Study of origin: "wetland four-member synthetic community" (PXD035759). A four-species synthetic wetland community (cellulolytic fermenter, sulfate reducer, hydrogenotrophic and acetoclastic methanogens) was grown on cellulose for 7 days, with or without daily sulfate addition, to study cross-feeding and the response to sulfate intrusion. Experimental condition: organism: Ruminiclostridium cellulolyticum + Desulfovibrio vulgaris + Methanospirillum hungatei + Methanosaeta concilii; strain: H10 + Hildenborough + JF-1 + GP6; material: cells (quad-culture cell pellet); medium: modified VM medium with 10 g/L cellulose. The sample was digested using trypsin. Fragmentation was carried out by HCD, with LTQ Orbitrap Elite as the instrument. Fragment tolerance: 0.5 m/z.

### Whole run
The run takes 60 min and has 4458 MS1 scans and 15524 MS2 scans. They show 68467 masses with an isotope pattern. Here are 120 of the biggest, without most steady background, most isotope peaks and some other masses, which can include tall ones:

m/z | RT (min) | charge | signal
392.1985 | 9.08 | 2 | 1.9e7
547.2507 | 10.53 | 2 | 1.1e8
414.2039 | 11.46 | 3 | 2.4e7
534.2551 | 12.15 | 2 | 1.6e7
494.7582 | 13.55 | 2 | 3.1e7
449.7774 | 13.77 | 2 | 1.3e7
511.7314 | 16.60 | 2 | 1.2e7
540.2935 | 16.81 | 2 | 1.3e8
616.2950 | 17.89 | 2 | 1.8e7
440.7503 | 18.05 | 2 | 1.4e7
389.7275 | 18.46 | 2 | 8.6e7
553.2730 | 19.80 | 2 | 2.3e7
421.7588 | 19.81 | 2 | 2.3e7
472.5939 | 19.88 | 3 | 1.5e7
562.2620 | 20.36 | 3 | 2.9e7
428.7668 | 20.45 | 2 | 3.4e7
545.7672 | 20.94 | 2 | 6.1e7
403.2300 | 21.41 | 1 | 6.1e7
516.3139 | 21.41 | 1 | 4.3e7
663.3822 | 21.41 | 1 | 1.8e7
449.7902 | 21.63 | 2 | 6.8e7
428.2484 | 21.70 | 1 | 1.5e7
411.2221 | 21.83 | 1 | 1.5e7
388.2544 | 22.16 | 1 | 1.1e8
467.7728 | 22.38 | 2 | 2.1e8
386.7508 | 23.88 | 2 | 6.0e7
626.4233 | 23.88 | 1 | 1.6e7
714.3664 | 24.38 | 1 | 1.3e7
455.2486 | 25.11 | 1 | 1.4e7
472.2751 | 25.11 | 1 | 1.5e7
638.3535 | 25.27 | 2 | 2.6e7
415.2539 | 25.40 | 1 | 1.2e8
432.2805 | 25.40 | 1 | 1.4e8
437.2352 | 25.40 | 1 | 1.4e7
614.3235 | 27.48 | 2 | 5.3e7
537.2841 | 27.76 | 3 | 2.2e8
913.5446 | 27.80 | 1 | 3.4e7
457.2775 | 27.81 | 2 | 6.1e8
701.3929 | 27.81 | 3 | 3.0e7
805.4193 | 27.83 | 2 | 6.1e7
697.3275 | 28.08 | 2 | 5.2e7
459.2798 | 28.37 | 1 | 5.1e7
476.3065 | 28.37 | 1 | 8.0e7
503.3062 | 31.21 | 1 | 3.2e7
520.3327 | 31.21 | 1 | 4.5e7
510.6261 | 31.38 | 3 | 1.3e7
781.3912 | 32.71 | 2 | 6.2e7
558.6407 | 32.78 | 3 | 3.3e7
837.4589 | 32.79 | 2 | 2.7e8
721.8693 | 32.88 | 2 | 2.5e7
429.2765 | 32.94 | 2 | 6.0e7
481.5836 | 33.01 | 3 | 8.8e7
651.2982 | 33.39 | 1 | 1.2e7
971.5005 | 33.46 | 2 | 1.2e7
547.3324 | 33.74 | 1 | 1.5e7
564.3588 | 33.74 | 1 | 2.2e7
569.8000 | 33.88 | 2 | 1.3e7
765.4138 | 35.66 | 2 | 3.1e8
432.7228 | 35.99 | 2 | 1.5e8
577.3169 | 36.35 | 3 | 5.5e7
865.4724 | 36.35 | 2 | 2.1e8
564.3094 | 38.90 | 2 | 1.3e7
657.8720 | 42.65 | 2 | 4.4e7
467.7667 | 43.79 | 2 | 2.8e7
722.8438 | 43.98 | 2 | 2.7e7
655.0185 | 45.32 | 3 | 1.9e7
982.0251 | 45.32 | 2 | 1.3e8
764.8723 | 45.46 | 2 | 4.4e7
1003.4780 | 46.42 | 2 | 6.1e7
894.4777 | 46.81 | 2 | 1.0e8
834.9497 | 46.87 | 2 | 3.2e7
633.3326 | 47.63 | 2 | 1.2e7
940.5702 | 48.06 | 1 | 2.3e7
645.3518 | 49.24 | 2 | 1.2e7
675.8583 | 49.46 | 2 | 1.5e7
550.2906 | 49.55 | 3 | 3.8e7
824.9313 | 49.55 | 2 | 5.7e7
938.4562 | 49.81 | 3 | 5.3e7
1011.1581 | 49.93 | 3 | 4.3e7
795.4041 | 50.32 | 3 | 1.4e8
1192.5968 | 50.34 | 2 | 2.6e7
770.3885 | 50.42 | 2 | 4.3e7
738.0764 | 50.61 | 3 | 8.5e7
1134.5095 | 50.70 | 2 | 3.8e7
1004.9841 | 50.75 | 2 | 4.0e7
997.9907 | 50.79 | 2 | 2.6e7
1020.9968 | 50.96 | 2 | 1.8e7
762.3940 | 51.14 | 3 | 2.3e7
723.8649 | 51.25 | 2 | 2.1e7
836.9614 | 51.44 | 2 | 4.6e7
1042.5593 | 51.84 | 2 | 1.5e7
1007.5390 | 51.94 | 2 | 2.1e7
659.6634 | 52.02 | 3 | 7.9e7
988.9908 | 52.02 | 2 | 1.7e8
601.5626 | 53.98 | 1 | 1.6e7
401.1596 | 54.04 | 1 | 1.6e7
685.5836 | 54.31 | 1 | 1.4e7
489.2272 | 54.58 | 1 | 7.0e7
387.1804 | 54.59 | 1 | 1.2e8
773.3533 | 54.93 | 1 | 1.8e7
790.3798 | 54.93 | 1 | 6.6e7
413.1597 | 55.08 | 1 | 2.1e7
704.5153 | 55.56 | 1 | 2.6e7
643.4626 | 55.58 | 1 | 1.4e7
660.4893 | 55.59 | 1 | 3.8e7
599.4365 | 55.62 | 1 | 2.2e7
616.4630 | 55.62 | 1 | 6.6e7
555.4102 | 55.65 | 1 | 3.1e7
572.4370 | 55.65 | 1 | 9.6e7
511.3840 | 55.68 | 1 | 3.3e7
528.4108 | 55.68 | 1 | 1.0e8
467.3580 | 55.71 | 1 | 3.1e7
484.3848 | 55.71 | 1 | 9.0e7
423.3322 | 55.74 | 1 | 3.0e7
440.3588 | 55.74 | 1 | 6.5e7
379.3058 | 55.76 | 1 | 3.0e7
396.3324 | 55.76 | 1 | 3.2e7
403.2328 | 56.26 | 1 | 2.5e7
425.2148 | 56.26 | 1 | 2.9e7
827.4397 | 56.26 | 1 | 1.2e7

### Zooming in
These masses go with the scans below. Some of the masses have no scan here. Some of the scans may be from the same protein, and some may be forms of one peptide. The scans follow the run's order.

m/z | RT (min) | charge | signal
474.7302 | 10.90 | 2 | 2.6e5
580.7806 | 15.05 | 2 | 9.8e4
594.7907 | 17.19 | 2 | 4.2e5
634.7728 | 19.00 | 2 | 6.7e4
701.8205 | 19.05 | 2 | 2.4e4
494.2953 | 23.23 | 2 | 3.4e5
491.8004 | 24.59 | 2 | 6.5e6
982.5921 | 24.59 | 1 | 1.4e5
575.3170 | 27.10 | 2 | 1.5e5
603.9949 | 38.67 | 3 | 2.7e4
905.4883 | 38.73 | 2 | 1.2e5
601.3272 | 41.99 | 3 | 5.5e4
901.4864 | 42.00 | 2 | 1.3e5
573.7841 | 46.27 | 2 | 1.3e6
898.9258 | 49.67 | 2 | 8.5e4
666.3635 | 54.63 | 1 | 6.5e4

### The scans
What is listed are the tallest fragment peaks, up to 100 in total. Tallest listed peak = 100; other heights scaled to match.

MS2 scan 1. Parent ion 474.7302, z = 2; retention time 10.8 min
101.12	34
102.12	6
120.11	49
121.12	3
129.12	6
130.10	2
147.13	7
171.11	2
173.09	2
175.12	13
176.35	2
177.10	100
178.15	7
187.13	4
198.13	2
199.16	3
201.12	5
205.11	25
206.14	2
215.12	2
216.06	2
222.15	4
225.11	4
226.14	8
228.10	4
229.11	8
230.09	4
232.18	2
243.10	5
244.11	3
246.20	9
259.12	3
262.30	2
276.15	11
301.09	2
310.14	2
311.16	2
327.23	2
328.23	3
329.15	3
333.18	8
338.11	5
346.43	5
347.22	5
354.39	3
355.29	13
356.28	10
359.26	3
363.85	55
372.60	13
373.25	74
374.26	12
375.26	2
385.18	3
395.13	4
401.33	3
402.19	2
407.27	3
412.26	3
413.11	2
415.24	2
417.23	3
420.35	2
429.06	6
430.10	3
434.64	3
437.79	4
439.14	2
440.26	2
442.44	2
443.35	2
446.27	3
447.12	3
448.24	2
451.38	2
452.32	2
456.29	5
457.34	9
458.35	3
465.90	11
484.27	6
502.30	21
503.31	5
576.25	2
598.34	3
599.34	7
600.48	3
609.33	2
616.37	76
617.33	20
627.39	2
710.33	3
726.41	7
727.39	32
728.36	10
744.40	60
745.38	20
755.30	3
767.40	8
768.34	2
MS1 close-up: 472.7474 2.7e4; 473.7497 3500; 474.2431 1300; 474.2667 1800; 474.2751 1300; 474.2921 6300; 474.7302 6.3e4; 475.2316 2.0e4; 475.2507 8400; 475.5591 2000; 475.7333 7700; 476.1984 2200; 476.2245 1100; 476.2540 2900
Identified fragments: 175.12 -> y1; 276.15 -> y2; 373.25 -> y3; 502.30 -> y4; 616.37 -> y5; 744.40 -> y6; 372.60 -> y6++; 205.11 -> b2; 333.18 -> b3; 447.12 -> b4; 576.25 -> b5; 259.12 -> y2-NH3; 355.29 -> y3-H2O; 484.27 -> y4-H2O; 598.34 -> y5-H2O; 599.34 -> y5-NH3; 726.41 -> y6-H2O; 727.39 -> y6-NH3; 363.85 -> y6-H2O++; 187.13 -> b2-H2O; 177.10 -> a2; 465.90 -> p-H2O++; 120.11 -> F immonium; 374.26 -> y3 M+1; 503.31 -> y4 M+1; 600.48 -> y5-NH3 M+1; 617.33 -> y5 M+1; 728.36 -> y6-NH3 M+1; 745.38 -> y6 M+1
Leading candidate: GFQNEPTR
Reliability: 99%
From: Uncharacterized protein (Ccel_0369, B8I5T7)

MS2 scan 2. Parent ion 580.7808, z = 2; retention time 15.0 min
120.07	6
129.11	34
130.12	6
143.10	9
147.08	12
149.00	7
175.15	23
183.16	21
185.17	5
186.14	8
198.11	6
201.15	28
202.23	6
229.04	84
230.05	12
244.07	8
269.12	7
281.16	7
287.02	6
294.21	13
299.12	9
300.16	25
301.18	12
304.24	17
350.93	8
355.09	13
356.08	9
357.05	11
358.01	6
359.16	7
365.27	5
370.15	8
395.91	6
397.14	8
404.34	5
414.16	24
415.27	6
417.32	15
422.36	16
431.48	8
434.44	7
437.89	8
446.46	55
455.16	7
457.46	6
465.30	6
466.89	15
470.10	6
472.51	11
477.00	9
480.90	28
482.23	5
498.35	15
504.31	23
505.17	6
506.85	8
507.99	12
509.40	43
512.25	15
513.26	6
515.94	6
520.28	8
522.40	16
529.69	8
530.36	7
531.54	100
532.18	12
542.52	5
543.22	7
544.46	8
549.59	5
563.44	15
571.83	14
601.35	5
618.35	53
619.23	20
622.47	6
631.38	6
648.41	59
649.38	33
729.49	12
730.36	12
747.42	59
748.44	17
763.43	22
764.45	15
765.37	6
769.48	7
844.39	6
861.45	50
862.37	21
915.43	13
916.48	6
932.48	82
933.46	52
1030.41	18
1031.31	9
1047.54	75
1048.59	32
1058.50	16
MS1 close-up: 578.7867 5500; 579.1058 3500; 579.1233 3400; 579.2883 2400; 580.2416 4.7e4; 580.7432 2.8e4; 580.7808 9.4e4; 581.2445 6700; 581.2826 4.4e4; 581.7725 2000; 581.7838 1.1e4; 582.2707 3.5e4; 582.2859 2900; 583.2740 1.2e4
Identified fragments: 175.15 -> y1; 304.24 -> y2; 417.32 -> y3; 504.31 -> y4; 618.35 -> y5; 747.42 -> y6; 861.45 -> y7; 932.48 -> y8; 466.89 -> y8++; 1047.54 -> y9; 229.04 -> b2; 300.16 -> b3; 414.16 -> b4; 543.22 -> b5; 601.35 -> y5-NH3; 730.36 -> y6-NH3; 844.39 -> y7-NH3; 915.43 -> y8-NH3; 397.14 -> b4-NH3; 201.15 -> a2; 571.83 -> p-H2O++; 415.27 -> b4 M+1; 505.17 -> y4 M+1; 619.23 -> y5 M+1; 748.44 -> y6 M+1; 862.37 -> y7 M+1; 916.48 -> y8-NH3 M+1; 933.46 -> y8 M+1; 1048.59 -> y9 M+1
Leading candidate: IDANENSLER
Reliability: 99%
From: cellulase (Ccel_2442, B8I606)

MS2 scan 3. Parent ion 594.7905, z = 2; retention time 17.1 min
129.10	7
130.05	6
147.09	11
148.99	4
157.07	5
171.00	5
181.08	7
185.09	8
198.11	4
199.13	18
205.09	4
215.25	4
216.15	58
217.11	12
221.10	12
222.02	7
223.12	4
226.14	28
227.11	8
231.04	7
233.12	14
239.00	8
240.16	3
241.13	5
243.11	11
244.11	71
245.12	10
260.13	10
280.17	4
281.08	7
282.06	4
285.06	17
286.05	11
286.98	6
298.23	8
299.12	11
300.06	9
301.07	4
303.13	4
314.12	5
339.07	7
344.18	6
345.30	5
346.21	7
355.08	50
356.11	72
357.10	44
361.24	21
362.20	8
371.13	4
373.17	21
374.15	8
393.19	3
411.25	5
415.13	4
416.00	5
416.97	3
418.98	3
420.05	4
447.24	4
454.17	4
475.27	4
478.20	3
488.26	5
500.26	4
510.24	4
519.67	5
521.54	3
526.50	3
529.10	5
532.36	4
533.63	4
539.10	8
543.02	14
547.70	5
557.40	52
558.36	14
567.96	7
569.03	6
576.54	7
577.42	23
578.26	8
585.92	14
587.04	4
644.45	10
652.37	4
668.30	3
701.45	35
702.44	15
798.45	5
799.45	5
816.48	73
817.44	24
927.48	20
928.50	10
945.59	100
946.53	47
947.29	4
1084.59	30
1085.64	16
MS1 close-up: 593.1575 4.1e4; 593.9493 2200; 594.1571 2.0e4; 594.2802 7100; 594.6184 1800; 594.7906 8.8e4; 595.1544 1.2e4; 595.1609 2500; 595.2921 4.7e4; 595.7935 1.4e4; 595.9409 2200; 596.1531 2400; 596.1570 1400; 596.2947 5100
Identified fragments: 147.09 -> y1; 260.13 -> y2; 361.24 -> y3; 557.40 -> y5; 644.45 -> y6; 701.45 -> y7; 816.48 -> y8; 945.59 -> y9; 244.11 -> b2; 373.17 -> b3; 488.26 -> b4; 129.10 -> y1-H2O; 243.11 -> y2-NH3; 798.45 -> y8-H2O; 799.45 -> y8-NH3; 927.48 -> y9-H2O; 226.14 -> b2-H2O; 355.08 -> b3-H2O; 356.11 -> b3-NH3; 216.15 -> a2; 585.92 -> p-H2O++; 374.15 -> b3 M+1; 558.36 -> y5 M+1; 702.44 -> y7 M+1; 817.44 -> y8 M+1; 946.53 -> y9 M+1
Leading candidate: NEEDGSPVTLK
Reliability: 99%
From: cellulase (Ccel_2442, B8I606)

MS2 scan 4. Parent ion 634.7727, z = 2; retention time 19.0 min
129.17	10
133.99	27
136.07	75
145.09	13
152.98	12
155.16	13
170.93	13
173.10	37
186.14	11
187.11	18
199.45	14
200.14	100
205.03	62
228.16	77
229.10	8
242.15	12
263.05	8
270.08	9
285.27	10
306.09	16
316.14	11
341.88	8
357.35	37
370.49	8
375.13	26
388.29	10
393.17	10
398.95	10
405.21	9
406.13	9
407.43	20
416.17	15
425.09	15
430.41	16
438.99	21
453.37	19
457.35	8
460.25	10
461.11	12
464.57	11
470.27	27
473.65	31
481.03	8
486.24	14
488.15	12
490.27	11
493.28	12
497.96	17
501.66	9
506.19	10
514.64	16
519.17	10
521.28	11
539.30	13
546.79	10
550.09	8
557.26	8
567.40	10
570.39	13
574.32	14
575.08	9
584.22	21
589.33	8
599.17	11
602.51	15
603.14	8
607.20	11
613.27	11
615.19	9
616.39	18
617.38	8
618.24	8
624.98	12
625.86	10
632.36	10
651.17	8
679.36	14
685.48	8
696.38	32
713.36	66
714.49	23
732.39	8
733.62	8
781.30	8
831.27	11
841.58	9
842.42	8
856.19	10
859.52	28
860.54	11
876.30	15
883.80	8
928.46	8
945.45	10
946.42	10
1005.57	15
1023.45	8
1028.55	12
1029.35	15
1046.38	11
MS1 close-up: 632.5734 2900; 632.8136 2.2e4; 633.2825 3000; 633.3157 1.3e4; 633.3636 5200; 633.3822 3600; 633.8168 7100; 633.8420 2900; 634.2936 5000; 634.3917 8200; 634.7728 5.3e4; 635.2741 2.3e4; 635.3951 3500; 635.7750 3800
Identified fragments: 133.99 -> y1; 205.03 -> y2; 306.09 -> y3; 393.17 -> y4; 228.16 -> b2; 470.27 -> b5; 584.22 -> b6; 713.36 -> b7; 876.30 -> b8; 375.13 -> y4-H2O; 781.30 -> y7-H2O; 1023.45 -> y10-H2O; 1046.38 -> b10-H2O; 200.14 -> a2; 136.07 -> Y immonium; 714.49 -> b7 M+1
Leading candidate: NIGNANEYSTAD
Reliability: 99%
From: cellulase (Ccel_2442, B8I606)

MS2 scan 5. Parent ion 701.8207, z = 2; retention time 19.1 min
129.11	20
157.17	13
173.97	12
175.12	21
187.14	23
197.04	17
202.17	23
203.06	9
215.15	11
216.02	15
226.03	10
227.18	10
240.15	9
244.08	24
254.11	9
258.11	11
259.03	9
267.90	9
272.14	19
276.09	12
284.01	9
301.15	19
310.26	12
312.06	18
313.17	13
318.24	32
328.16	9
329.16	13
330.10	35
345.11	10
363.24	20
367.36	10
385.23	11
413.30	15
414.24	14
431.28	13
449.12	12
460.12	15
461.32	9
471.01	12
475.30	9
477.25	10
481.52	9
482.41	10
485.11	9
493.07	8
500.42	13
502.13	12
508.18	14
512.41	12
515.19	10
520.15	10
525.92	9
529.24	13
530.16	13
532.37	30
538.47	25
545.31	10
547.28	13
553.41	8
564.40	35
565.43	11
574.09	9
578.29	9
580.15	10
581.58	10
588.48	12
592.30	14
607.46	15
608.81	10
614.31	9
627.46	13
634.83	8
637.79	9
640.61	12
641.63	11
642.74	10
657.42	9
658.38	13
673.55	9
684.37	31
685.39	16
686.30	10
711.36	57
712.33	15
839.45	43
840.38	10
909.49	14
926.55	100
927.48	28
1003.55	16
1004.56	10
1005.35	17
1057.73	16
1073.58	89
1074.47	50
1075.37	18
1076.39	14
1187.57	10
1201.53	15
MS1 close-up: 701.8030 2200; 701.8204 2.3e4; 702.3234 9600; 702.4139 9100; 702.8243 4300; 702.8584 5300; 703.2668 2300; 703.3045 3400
Identified fragments: 175.12 -> y1; 363.24 -> y3; 711.36 -> y6; 839.45 -> y7; 926.55 -> y8; 1073.58 -> y9; 202.17 -> b2; 330.10 -> b3; 477.25 -> b4; 157.17 -> y1-H2O; 909.49 -> y8-NH3; 547.28 -> b5-NH3 or y5-NH3; 564.40 -> y5 or b5; 712.33 -> y6 M+1; 840.38 -> y7 M+1; 927.48 -> y8 M+1; 1074.47 -> y9 M+1
Leading candidate: NSQFSQFNSSTR
Reliability: 99%
From: cellulase (Ccel_2442, B8I606)

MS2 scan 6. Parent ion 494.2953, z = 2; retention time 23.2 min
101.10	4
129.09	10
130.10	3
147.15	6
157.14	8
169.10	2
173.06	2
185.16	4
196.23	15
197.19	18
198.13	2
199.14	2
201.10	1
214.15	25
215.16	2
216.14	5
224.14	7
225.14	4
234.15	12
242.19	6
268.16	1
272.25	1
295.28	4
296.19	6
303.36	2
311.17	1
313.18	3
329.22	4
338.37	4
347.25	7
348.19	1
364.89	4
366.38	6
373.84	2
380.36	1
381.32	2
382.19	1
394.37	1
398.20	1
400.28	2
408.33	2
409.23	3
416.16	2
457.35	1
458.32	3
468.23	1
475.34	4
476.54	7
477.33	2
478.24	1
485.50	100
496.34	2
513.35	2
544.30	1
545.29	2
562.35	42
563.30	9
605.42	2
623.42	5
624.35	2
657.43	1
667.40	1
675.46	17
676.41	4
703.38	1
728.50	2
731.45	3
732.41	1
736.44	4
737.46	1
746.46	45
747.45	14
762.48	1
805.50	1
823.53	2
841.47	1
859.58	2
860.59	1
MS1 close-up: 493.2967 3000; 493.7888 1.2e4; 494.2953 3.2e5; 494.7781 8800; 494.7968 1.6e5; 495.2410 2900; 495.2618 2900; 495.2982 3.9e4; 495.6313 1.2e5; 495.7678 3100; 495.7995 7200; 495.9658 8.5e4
Identified fragments: 147.15 -> y1; 234.15 -> y2; 347.25 -> y3; 475.34 -> y4; 562.35 -> y5; 675.46 -> y6; 338.37 -> y6++; 746.46 -> y7; 859.58 -> y8; 242.19 -> b2; 313.18 -> b3; 513.35 -> b5; 129.09 -> y1-H2O; 216.14 -> y2-H2O; 458.32 -> y4-NH3; 224.14 -> b2-H2O; 295.28 -> b3-H2O; 296.19 -> b3-NH3; 409.23 -> b4-NH3; 496.34 -> b5-NH3; 623.42 -> b6-H2O; 736.44 -> b7-H2O; 101.10 -> a1; 214.15 -> a2; 485.50 -> p-H2O++; 563.30 -> y5 M+1; 676.41 -> y6 M+1; 747.45 -> y7 M+1; 860.59 -> y8 M+1
Leading candidate: QIALSQLSK
Reliability: 99%
From: ABC transporter related (Ccel_1191, B8I0H3)

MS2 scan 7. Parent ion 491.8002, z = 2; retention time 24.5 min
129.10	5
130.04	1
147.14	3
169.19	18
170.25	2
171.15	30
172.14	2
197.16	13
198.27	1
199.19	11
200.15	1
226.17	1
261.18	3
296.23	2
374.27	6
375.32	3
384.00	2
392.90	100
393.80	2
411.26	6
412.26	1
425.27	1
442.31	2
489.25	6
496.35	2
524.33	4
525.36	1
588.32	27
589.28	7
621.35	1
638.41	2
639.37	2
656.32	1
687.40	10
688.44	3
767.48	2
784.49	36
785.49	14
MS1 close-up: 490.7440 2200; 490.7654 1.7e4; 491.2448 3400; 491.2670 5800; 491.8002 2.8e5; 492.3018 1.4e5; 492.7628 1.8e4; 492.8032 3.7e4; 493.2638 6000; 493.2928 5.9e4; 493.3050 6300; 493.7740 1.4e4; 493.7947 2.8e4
Identified fragments: 147.14 -> y1; 261.18 -> y2; 374.27 -> y3; 489.25 -> y4; 588.32 -> y5; 687.40 -> y6; 784.49 -> y7; 392.90 -> y7++; 442.31 -> y8++; 199.19 -> b2; 296.23 -> b3; 129.10 -> y1-H2O; 171.15 -> a2; 589.28 -> y5 M+1; 688.44 -> y6 M+1; 785.49 -> y7 M+1
Leading candidate: VVPVVDLNK
Reliability: 99%
From: CheW protein (Ccel_0588, B8I745)

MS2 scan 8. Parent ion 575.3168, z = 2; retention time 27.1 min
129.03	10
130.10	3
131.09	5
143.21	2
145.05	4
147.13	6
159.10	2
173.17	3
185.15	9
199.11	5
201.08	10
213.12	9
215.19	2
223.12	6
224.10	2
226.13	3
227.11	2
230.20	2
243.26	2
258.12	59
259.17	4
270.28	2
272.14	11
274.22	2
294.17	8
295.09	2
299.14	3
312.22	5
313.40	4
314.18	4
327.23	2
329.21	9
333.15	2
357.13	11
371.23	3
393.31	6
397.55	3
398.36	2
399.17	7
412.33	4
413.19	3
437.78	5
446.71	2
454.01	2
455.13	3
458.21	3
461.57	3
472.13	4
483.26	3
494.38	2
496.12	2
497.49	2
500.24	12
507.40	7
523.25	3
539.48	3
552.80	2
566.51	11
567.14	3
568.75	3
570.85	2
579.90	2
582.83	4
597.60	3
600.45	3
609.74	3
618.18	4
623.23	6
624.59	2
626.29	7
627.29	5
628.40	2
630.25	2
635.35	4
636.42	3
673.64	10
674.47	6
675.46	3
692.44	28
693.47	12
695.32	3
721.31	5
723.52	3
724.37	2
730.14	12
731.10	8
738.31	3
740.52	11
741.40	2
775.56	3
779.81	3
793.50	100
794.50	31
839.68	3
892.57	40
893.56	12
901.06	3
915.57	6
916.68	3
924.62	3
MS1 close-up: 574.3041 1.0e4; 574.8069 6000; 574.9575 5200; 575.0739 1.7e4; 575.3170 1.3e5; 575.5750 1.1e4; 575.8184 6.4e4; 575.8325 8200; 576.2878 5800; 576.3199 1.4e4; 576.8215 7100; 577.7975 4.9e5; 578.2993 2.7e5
Identified fragments: 147.13 -> y1; 294.17 -> y2; 393.31 -> y3; 507.40 -> y4; 635.35 -> y5; 692.44 -> y6; 793.50 -> y7; 892.57 -> y8; 145.05 -> b2; 258.12 -> b3; 357.13 -> b4; 230.20 -> a3; 329.21 -> a4; 566.51 -> p-H2O++; 693.47 -> y6 M+1; 794.50 -> y7 M+1; 893.56 -> y8 M+1
Leading candidate: SGLVTGQNVFK
Reliability: 99%
From: Polypeptide-transport-associated domain protein FtsQ-type (Ccel_2067, B8I3Y0)

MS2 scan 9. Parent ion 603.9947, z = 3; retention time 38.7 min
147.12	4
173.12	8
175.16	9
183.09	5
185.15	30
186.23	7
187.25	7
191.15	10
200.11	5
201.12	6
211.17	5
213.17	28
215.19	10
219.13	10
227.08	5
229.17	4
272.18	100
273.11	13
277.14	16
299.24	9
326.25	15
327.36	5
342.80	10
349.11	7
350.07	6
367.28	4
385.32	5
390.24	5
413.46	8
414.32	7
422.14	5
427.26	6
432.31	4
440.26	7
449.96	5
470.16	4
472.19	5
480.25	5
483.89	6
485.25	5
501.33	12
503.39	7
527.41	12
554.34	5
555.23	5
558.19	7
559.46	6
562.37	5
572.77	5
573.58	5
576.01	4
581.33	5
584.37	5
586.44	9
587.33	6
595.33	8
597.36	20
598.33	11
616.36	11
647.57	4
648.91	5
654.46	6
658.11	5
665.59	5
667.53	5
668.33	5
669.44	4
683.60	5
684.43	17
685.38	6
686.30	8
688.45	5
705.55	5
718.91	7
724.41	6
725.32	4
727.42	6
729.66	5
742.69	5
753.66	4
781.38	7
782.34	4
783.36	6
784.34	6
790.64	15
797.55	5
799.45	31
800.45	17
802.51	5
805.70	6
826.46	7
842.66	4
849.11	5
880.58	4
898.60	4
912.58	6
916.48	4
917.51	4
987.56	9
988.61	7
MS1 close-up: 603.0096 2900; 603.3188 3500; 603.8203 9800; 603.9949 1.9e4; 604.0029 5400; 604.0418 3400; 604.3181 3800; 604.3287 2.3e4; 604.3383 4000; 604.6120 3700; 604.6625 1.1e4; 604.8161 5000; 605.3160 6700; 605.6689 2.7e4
Identified fragments: 175.16 -> y1; 272.18 -> y2; 597.36 -> y5; 299.24 -> y5++; 684.43 -> y6; 342.80 -> y6++; 799.45 -> y7; 912.58 -> y8; 213.17 -> b2; 326.25 -> b3; 427.26 -> b4; 797.55 -> b8; 898.60 -> b9; 781.38 -> y7-H2O; 790.64 -> y15-H2O++; 185.15 -> a2; 685.38 -> y6 M+1; 782.34 -> y7-H2O M+1; 800.45 -> y7 M+1
Leading candidate: IVITAQGNTLDSPLDPR
Reliability: 99%
From: MTH1175-like domain family protein (DVU_2108, Q72A89, Nitratidesulfovibrio vulgaris)

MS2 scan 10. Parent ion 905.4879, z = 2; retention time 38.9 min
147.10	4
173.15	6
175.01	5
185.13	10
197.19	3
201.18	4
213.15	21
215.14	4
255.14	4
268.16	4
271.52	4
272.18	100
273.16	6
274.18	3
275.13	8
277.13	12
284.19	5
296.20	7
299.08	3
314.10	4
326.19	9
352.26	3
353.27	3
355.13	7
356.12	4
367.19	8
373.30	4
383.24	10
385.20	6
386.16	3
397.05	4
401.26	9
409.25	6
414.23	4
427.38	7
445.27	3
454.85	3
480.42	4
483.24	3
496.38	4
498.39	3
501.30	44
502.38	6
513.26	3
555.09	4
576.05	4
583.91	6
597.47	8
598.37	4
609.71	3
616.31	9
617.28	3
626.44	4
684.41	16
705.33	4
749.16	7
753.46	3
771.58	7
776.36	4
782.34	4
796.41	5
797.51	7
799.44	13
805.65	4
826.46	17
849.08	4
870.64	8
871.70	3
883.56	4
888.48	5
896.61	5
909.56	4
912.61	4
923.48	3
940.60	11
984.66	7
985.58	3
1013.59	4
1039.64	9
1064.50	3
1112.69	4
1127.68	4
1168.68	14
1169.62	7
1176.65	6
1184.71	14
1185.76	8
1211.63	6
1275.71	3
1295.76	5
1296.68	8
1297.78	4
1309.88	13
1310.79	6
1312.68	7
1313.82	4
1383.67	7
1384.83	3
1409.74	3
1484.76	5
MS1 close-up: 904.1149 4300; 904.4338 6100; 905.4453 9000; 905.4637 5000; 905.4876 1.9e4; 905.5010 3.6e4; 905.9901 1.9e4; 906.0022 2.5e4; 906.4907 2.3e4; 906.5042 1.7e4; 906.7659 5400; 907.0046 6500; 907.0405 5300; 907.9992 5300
The same neutral mass as scan 9, at another charge and at about the same time. The peaks in common include scan 9's b3, b4, b8, y2, y5, y6, y7 and y8.
Identified fragments: 272.18 -> y2; 597.47 -> y5; 684.41 -> y6; 799.44 -> y7; 912.61 -> y8; 1013.59 -> y9; 1127.68 -> y10; 1184.71 -> y11; 1312.68 -> y12; 1383.67 -> y13; 1484.76 -> y14; 213.15 -> b2; 326.19 -> b3; 427.38 -> b4; 498.39 -> b5; 626.44 -> b6; 797.51 -> b8; 255.14 -> y2-NH3; 409.25 -> b4-H2O; 480.42 -> b5-H2O; 185.13 -> a2; 870.64 -> a9; 1313.82 -> y12 M+1; 1384.83 -> y13 M+1
Leading candidate: IVITAQGNTLDSPLDPR
Reliability: 99%
From: MTH1175-like domain family protein (DVU_2108, Q72A89, Nitratidesulfovibrio vulgaris)

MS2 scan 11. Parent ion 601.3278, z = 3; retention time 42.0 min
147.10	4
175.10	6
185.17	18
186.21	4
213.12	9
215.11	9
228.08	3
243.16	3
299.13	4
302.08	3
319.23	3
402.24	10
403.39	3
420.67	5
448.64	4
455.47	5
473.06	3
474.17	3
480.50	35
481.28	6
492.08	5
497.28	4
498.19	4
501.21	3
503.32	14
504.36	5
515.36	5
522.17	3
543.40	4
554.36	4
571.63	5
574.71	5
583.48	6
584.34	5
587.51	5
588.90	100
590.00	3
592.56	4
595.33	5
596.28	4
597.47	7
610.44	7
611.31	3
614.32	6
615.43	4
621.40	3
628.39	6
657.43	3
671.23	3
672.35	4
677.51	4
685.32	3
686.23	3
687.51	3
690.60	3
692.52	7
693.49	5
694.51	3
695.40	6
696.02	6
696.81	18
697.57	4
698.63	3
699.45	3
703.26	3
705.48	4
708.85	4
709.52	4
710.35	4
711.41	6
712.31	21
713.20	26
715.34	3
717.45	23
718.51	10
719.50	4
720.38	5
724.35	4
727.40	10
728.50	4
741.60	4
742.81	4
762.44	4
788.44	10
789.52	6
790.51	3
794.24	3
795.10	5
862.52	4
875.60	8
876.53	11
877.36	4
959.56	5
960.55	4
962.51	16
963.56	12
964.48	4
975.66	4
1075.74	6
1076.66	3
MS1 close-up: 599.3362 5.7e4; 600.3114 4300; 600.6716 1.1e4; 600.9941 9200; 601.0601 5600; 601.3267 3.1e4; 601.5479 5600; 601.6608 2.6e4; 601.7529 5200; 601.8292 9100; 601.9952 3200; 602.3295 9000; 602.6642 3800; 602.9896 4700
Identified fragments: 175.10 -> y1; 402.24 -> y3; 503.32 -> y4; 717.45 -> y6; 788.44 -> y7; 962.51 -> y9; 213.12 -> b2; 215.11 -> b4++; 614.32 -> b6; 727.40 -> b7; 710.35 -> b7-NH3; 185.17 -> a2; 403.39 -> y3 M+1; 504.36 -> y4 M+1; 718.51 -> y6 M+1; 728.50 -> b7 M+1; 789.52 -> y7 M+1; 963.56 -> y9 M+1
Leading candidate: IVSQ(deam)NALISSADVTNIR
Reliability: 65%
Alternatives: IVSQN(deam)ALISSADVTNIR (30%)
Positional isomers that this scan does not fully resolve.
From: cellulase (Ccel_2442, B8I606)

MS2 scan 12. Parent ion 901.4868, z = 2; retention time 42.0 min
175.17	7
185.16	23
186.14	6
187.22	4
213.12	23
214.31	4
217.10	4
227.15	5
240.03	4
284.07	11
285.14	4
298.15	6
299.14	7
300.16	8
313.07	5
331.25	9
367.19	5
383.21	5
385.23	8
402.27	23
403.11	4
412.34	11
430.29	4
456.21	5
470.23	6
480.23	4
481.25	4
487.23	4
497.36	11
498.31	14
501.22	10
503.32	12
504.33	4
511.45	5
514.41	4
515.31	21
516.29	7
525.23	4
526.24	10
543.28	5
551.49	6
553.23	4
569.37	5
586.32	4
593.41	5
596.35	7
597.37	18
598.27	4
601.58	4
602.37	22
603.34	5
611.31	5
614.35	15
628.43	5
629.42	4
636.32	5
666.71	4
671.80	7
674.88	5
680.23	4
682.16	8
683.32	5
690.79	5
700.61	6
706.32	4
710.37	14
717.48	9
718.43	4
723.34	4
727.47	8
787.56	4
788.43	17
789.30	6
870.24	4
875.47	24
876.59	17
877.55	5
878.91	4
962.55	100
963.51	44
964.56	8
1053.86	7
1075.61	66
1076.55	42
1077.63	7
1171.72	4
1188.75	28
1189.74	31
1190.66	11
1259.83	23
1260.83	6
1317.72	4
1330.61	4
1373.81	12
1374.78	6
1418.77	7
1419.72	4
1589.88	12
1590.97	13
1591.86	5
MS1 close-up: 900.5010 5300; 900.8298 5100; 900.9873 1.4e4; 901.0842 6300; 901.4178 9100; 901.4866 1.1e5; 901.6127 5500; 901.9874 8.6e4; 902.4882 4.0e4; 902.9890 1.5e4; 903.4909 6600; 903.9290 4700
Identified fragments: 175.17 -> y1; 402.27 -> y3; 503.32 -> y4; 602.37 -> y5; 717.48 -> y6; 788.43 -> y7; 875.47 -> y8; 962.55 -> y9; 1075.61 -> y10; 1188.75 -> y11; 1259.83 -> y12; 1373.81 -> y13; 1589.88 -> y15; 213.12 -> b2; 300.16 -> b3; 543.28 -> b5; 614.35 -> b6; 727.47 -> b7; 385.23 -> y3-NH3; 1171.72 -> y11-NH3; 412.34 -> b4-NH3; 525.23 -> b5-H2O; 526.24 -> b5-NH3; 596.35 -> b6-H2O; 597.37 -> b6-NH3; 710.37 -> b7-NH3; 185.16 -> a2; 515.31 -> a5; 586.32 -> a6; 403.11 -> y3 M+1; 504.33 -> y4 M+1; 598.27 -> b6-NH3 M+1; 603.34 -> y5 M+1; 718.43 -> y6 M+1; 789.30 -> y7 M+1; 876.59 -> y8 M+1; 963.51 -> y9 M+1; 1076.55 -> y10 M+1; 1260.83 -> y12 M+1; 1374.78 -> y13 M+1; 1590.97 -> y15 M+1
Leading candidate: IVSQ(deam)NALISSADVTNIR
Reliability: 80%
Alternatives: IVSQN(deam)ALISSADVTNIR (20%)
Positional isomers that this scan does not fully resolve.
From: cellulase (Ccel_2442, B8I606)

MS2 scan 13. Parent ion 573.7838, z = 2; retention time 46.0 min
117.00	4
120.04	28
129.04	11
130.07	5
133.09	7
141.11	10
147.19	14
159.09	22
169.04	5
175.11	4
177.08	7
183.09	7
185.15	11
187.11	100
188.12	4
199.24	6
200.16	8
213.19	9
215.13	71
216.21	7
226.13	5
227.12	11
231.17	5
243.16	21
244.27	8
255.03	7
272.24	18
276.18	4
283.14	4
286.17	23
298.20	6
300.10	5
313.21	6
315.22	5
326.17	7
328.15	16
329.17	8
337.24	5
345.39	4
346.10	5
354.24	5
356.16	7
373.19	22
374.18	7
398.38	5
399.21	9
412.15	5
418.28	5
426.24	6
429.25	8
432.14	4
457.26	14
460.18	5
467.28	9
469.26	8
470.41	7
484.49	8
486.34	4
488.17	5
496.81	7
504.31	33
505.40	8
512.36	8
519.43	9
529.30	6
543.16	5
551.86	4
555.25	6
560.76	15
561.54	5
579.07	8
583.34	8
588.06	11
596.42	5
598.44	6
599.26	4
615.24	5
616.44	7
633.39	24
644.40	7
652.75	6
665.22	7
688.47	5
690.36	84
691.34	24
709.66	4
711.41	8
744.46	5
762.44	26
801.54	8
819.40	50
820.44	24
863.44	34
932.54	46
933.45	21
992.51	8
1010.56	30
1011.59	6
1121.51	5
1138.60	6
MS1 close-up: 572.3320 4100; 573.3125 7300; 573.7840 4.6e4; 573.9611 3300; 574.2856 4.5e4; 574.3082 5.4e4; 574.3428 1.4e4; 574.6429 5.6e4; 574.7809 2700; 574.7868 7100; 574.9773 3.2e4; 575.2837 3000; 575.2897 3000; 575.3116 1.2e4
Identified fragments: 175.11 -> y1; 272.24 -> y2; 373.19 -> y3; 504.31 -> y4; 690.36 -> y5; 819.40 -> y6; 932.54 -> y7; 215.13 -> b2; 328.15 -> b3; 457.26 -> b4; 486.34 -> y4-H2O; 187.11 -> a2; 429.25 -> a4; 159.09 -> W immonium; 374.18 -> y3 M+1; 505.40 -> y4 M+1; 691.34 -> y5 M+1; 820.44 -> y6 M+1; 933.45 -> y7 M+1
Leading candidate: DVLEWMTPR
Reliability: 99%
From: cellulase (Ccel_2442, B8I606)

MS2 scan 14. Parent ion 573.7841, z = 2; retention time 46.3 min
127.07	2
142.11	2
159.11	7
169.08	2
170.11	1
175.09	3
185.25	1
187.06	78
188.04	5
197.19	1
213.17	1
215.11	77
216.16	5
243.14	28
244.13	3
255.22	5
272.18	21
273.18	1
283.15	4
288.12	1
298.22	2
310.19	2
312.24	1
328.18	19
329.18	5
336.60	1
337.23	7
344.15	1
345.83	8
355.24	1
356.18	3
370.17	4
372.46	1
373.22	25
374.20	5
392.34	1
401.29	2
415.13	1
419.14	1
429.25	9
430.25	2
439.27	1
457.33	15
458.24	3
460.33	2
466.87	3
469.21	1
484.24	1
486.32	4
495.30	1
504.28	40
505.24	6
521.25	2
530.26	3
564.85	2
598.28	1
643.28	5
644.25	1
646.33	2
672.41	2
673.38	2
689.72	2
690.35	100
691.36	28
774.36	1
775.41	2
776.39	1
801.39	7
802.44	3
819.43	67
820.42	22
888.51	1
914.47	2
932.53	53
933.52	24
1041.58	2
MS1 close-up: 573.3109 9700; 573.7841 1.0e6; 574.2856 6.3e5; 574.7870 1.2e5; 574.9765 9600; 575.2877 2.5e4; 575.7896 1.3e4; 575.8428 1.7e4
The same precursor as scan 13 and at about the same time. Shared peaks include that scan's b4, y1, y2, y3, y4, y5, y6 and y7.
Identified fragments: 175.09 -> y1; 272.18 -> y2; 373.22 -> y3; 504.28 -> y4; 690.35 -> y5; 345.83 -> y5++; 819.43 -> y6; 932.53 -> y7; 466.87 -> y7++; 215.11 -> b2; 328.18 -> b3; 457.33 -> b4; 643.28 -> b5; 255.22 -> y2-NH3; 356.18 -> y3-NH3; 486.32 -> y4-H2O; 801.39 -> y6-H2O; 187.06 -> a2; 429.25 -> a4; 159.11 -> W immonium; 374.20 -> y3 M+1; 458.24 -> b4 M+1; 505.24 -> y4 M+1; 644.25 -> b5 M+1; 691.36 -> y5 M+1; 820.42 -> y6 M+1; 933.52 -> y7 M+1
Leading candidate: DVLEWMTPR
Reliability: 99%
From: cellulase (Ccel_2442, B8I606)

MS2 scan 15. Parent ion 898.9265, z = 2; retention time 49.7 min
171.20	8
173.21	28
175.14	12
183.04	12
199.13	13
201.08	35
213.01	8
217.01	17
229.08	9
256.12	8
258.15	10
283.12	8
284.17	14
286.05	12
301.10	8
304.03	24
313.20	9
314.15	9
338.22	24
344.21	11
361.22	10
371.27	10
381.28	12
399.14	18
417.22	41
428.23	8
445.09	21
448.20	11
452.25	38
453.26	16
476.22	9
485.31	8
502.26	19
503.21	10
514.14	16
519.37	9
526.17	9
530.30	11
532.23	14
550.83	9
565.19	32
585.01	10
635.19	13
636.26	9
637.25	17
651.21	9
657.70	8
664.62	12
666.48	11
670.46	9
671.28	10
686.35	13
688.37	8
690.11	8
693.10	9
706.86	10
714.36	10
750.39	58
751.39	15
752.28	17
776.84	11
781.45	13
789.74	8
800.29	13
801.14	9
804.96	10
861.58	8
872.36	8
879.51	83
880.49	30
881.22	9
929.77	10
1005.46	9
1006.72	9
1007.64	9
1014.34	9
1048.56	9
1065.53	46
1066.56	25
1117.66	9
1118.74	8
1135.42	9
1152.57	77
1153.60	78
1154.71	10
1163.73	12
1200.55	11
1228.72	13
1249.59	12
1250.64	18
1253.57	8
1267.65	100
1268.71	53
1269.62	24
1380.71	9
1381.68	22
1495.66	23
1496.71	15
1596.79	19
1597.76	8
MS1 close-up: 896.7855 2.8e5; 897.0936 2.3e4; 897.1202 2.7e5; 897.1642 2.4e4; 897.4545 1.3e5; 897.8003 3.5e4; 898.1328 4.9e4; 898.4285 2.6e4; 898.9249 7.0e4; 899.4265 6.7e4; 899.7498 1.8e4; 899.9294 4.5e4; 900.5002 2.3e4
Identified fragments: 175.14 -> y1; 338.22 -> y2; 452.25 -> y3; 565.19 -> y4; 750.39 -> y6; 879.51 -> y7; 1065.53 -> y8; 1152.57 -> y9; 1267.65 -> y10; 1380.71 -> y11; 1495.66 -> y12; 1596.79 -> y13; 201.08 -> b2; 417.22 -> b4; 530.30 -> b5; 1249.59 -> y10-H2O; 183.04 -> b2-H2O; 284.17 -> b3-H2O; 399.14 -> b4-H2O; 714.36 -> b7-H2O; 173.21 -> a2; 502.26 -> a5; 751.39 -> y6 M+1; 880.49 -> y7 M+1; 1066.56 -> y8 M+1; 1268.71 -> y10 M+1; 1496.71 -> y12 M+1; 1597.76 -> y13 M+1
Leading candidate: LSTDLDSWENAINYR
Reliability: 99%
From: cellulase (Ccel_2442, B8I606)

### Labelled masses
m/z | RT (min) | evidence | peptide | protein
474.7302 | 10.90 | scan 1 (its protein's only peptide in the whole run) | GFQNEPTR | Uncharacterized protein (B8I5T7) (rests on one peptide)
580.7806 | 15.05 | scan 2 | IDANENSLER | cellulase (B8I606)
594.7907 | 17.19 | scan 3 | NEEDGSPVTLK | cellulase (B8I606)
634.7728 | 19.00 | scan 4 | NIGNANEYSTAD | cellulase (B8I606)
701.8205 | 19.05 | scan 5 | NSQFSQFNSSTR | cellulase (B8I606)
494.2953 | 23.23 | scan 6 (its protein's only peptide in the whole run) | QIALSQLSK | ABC transporter related (B8I0H3) (rests on one peptide)
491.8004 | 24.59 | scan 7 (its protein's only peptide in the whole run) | VVPVVDLNK | CheW protein (B8I745) (rests on one peptide)
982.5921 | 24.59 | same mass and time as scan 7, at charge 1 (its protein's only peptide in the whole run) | VVPVVDLNK | CheW protein (B8I745) (rests on one peptide)
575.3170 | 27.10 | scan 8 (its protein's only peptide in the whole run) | SGLVTGQNVFK | Polypeptide-transport-associated domain protein FtsQ-type (B8I3Y0) (rests on one peptide)
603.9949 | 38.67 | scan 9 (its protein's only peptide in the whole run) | IVITAQGNTLDSPLDPR | MTH1175-like domain family protein (Q72A89) (rests on one peptide)
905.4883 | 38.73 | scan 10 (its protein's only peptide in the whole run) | IVITAQGNTLDSPLDPR | MTH1175-like domain family protein (Q72A89) (rests on one peptide)
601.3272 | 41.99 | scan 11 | IVSQ(deam)NALISSADVTNIR (site uncertain) | cellulase (B8I606)
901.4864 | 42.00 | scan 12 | IVSQ(deam)NALISSADVTNIR (site uncertain) | cellulase (B8I606)
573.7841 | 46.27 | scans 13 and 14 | DVLEWMTPR | cellulase (B8I606)
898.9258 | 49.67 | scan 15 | LSTDLDSWENAINYR | cellulase (B8I606)
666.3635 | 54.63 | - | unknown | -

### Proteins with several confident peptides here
- Scans 2, 3, 4, 5, 11, 12, 13, 14 and 15: 7 peptides of cellulase (Ccel_2442, B8I606). These scans cover residues 47-58, 309-325, 491-505, 512-521, 633-644, 650-658 and 752-762 of its 870 residues.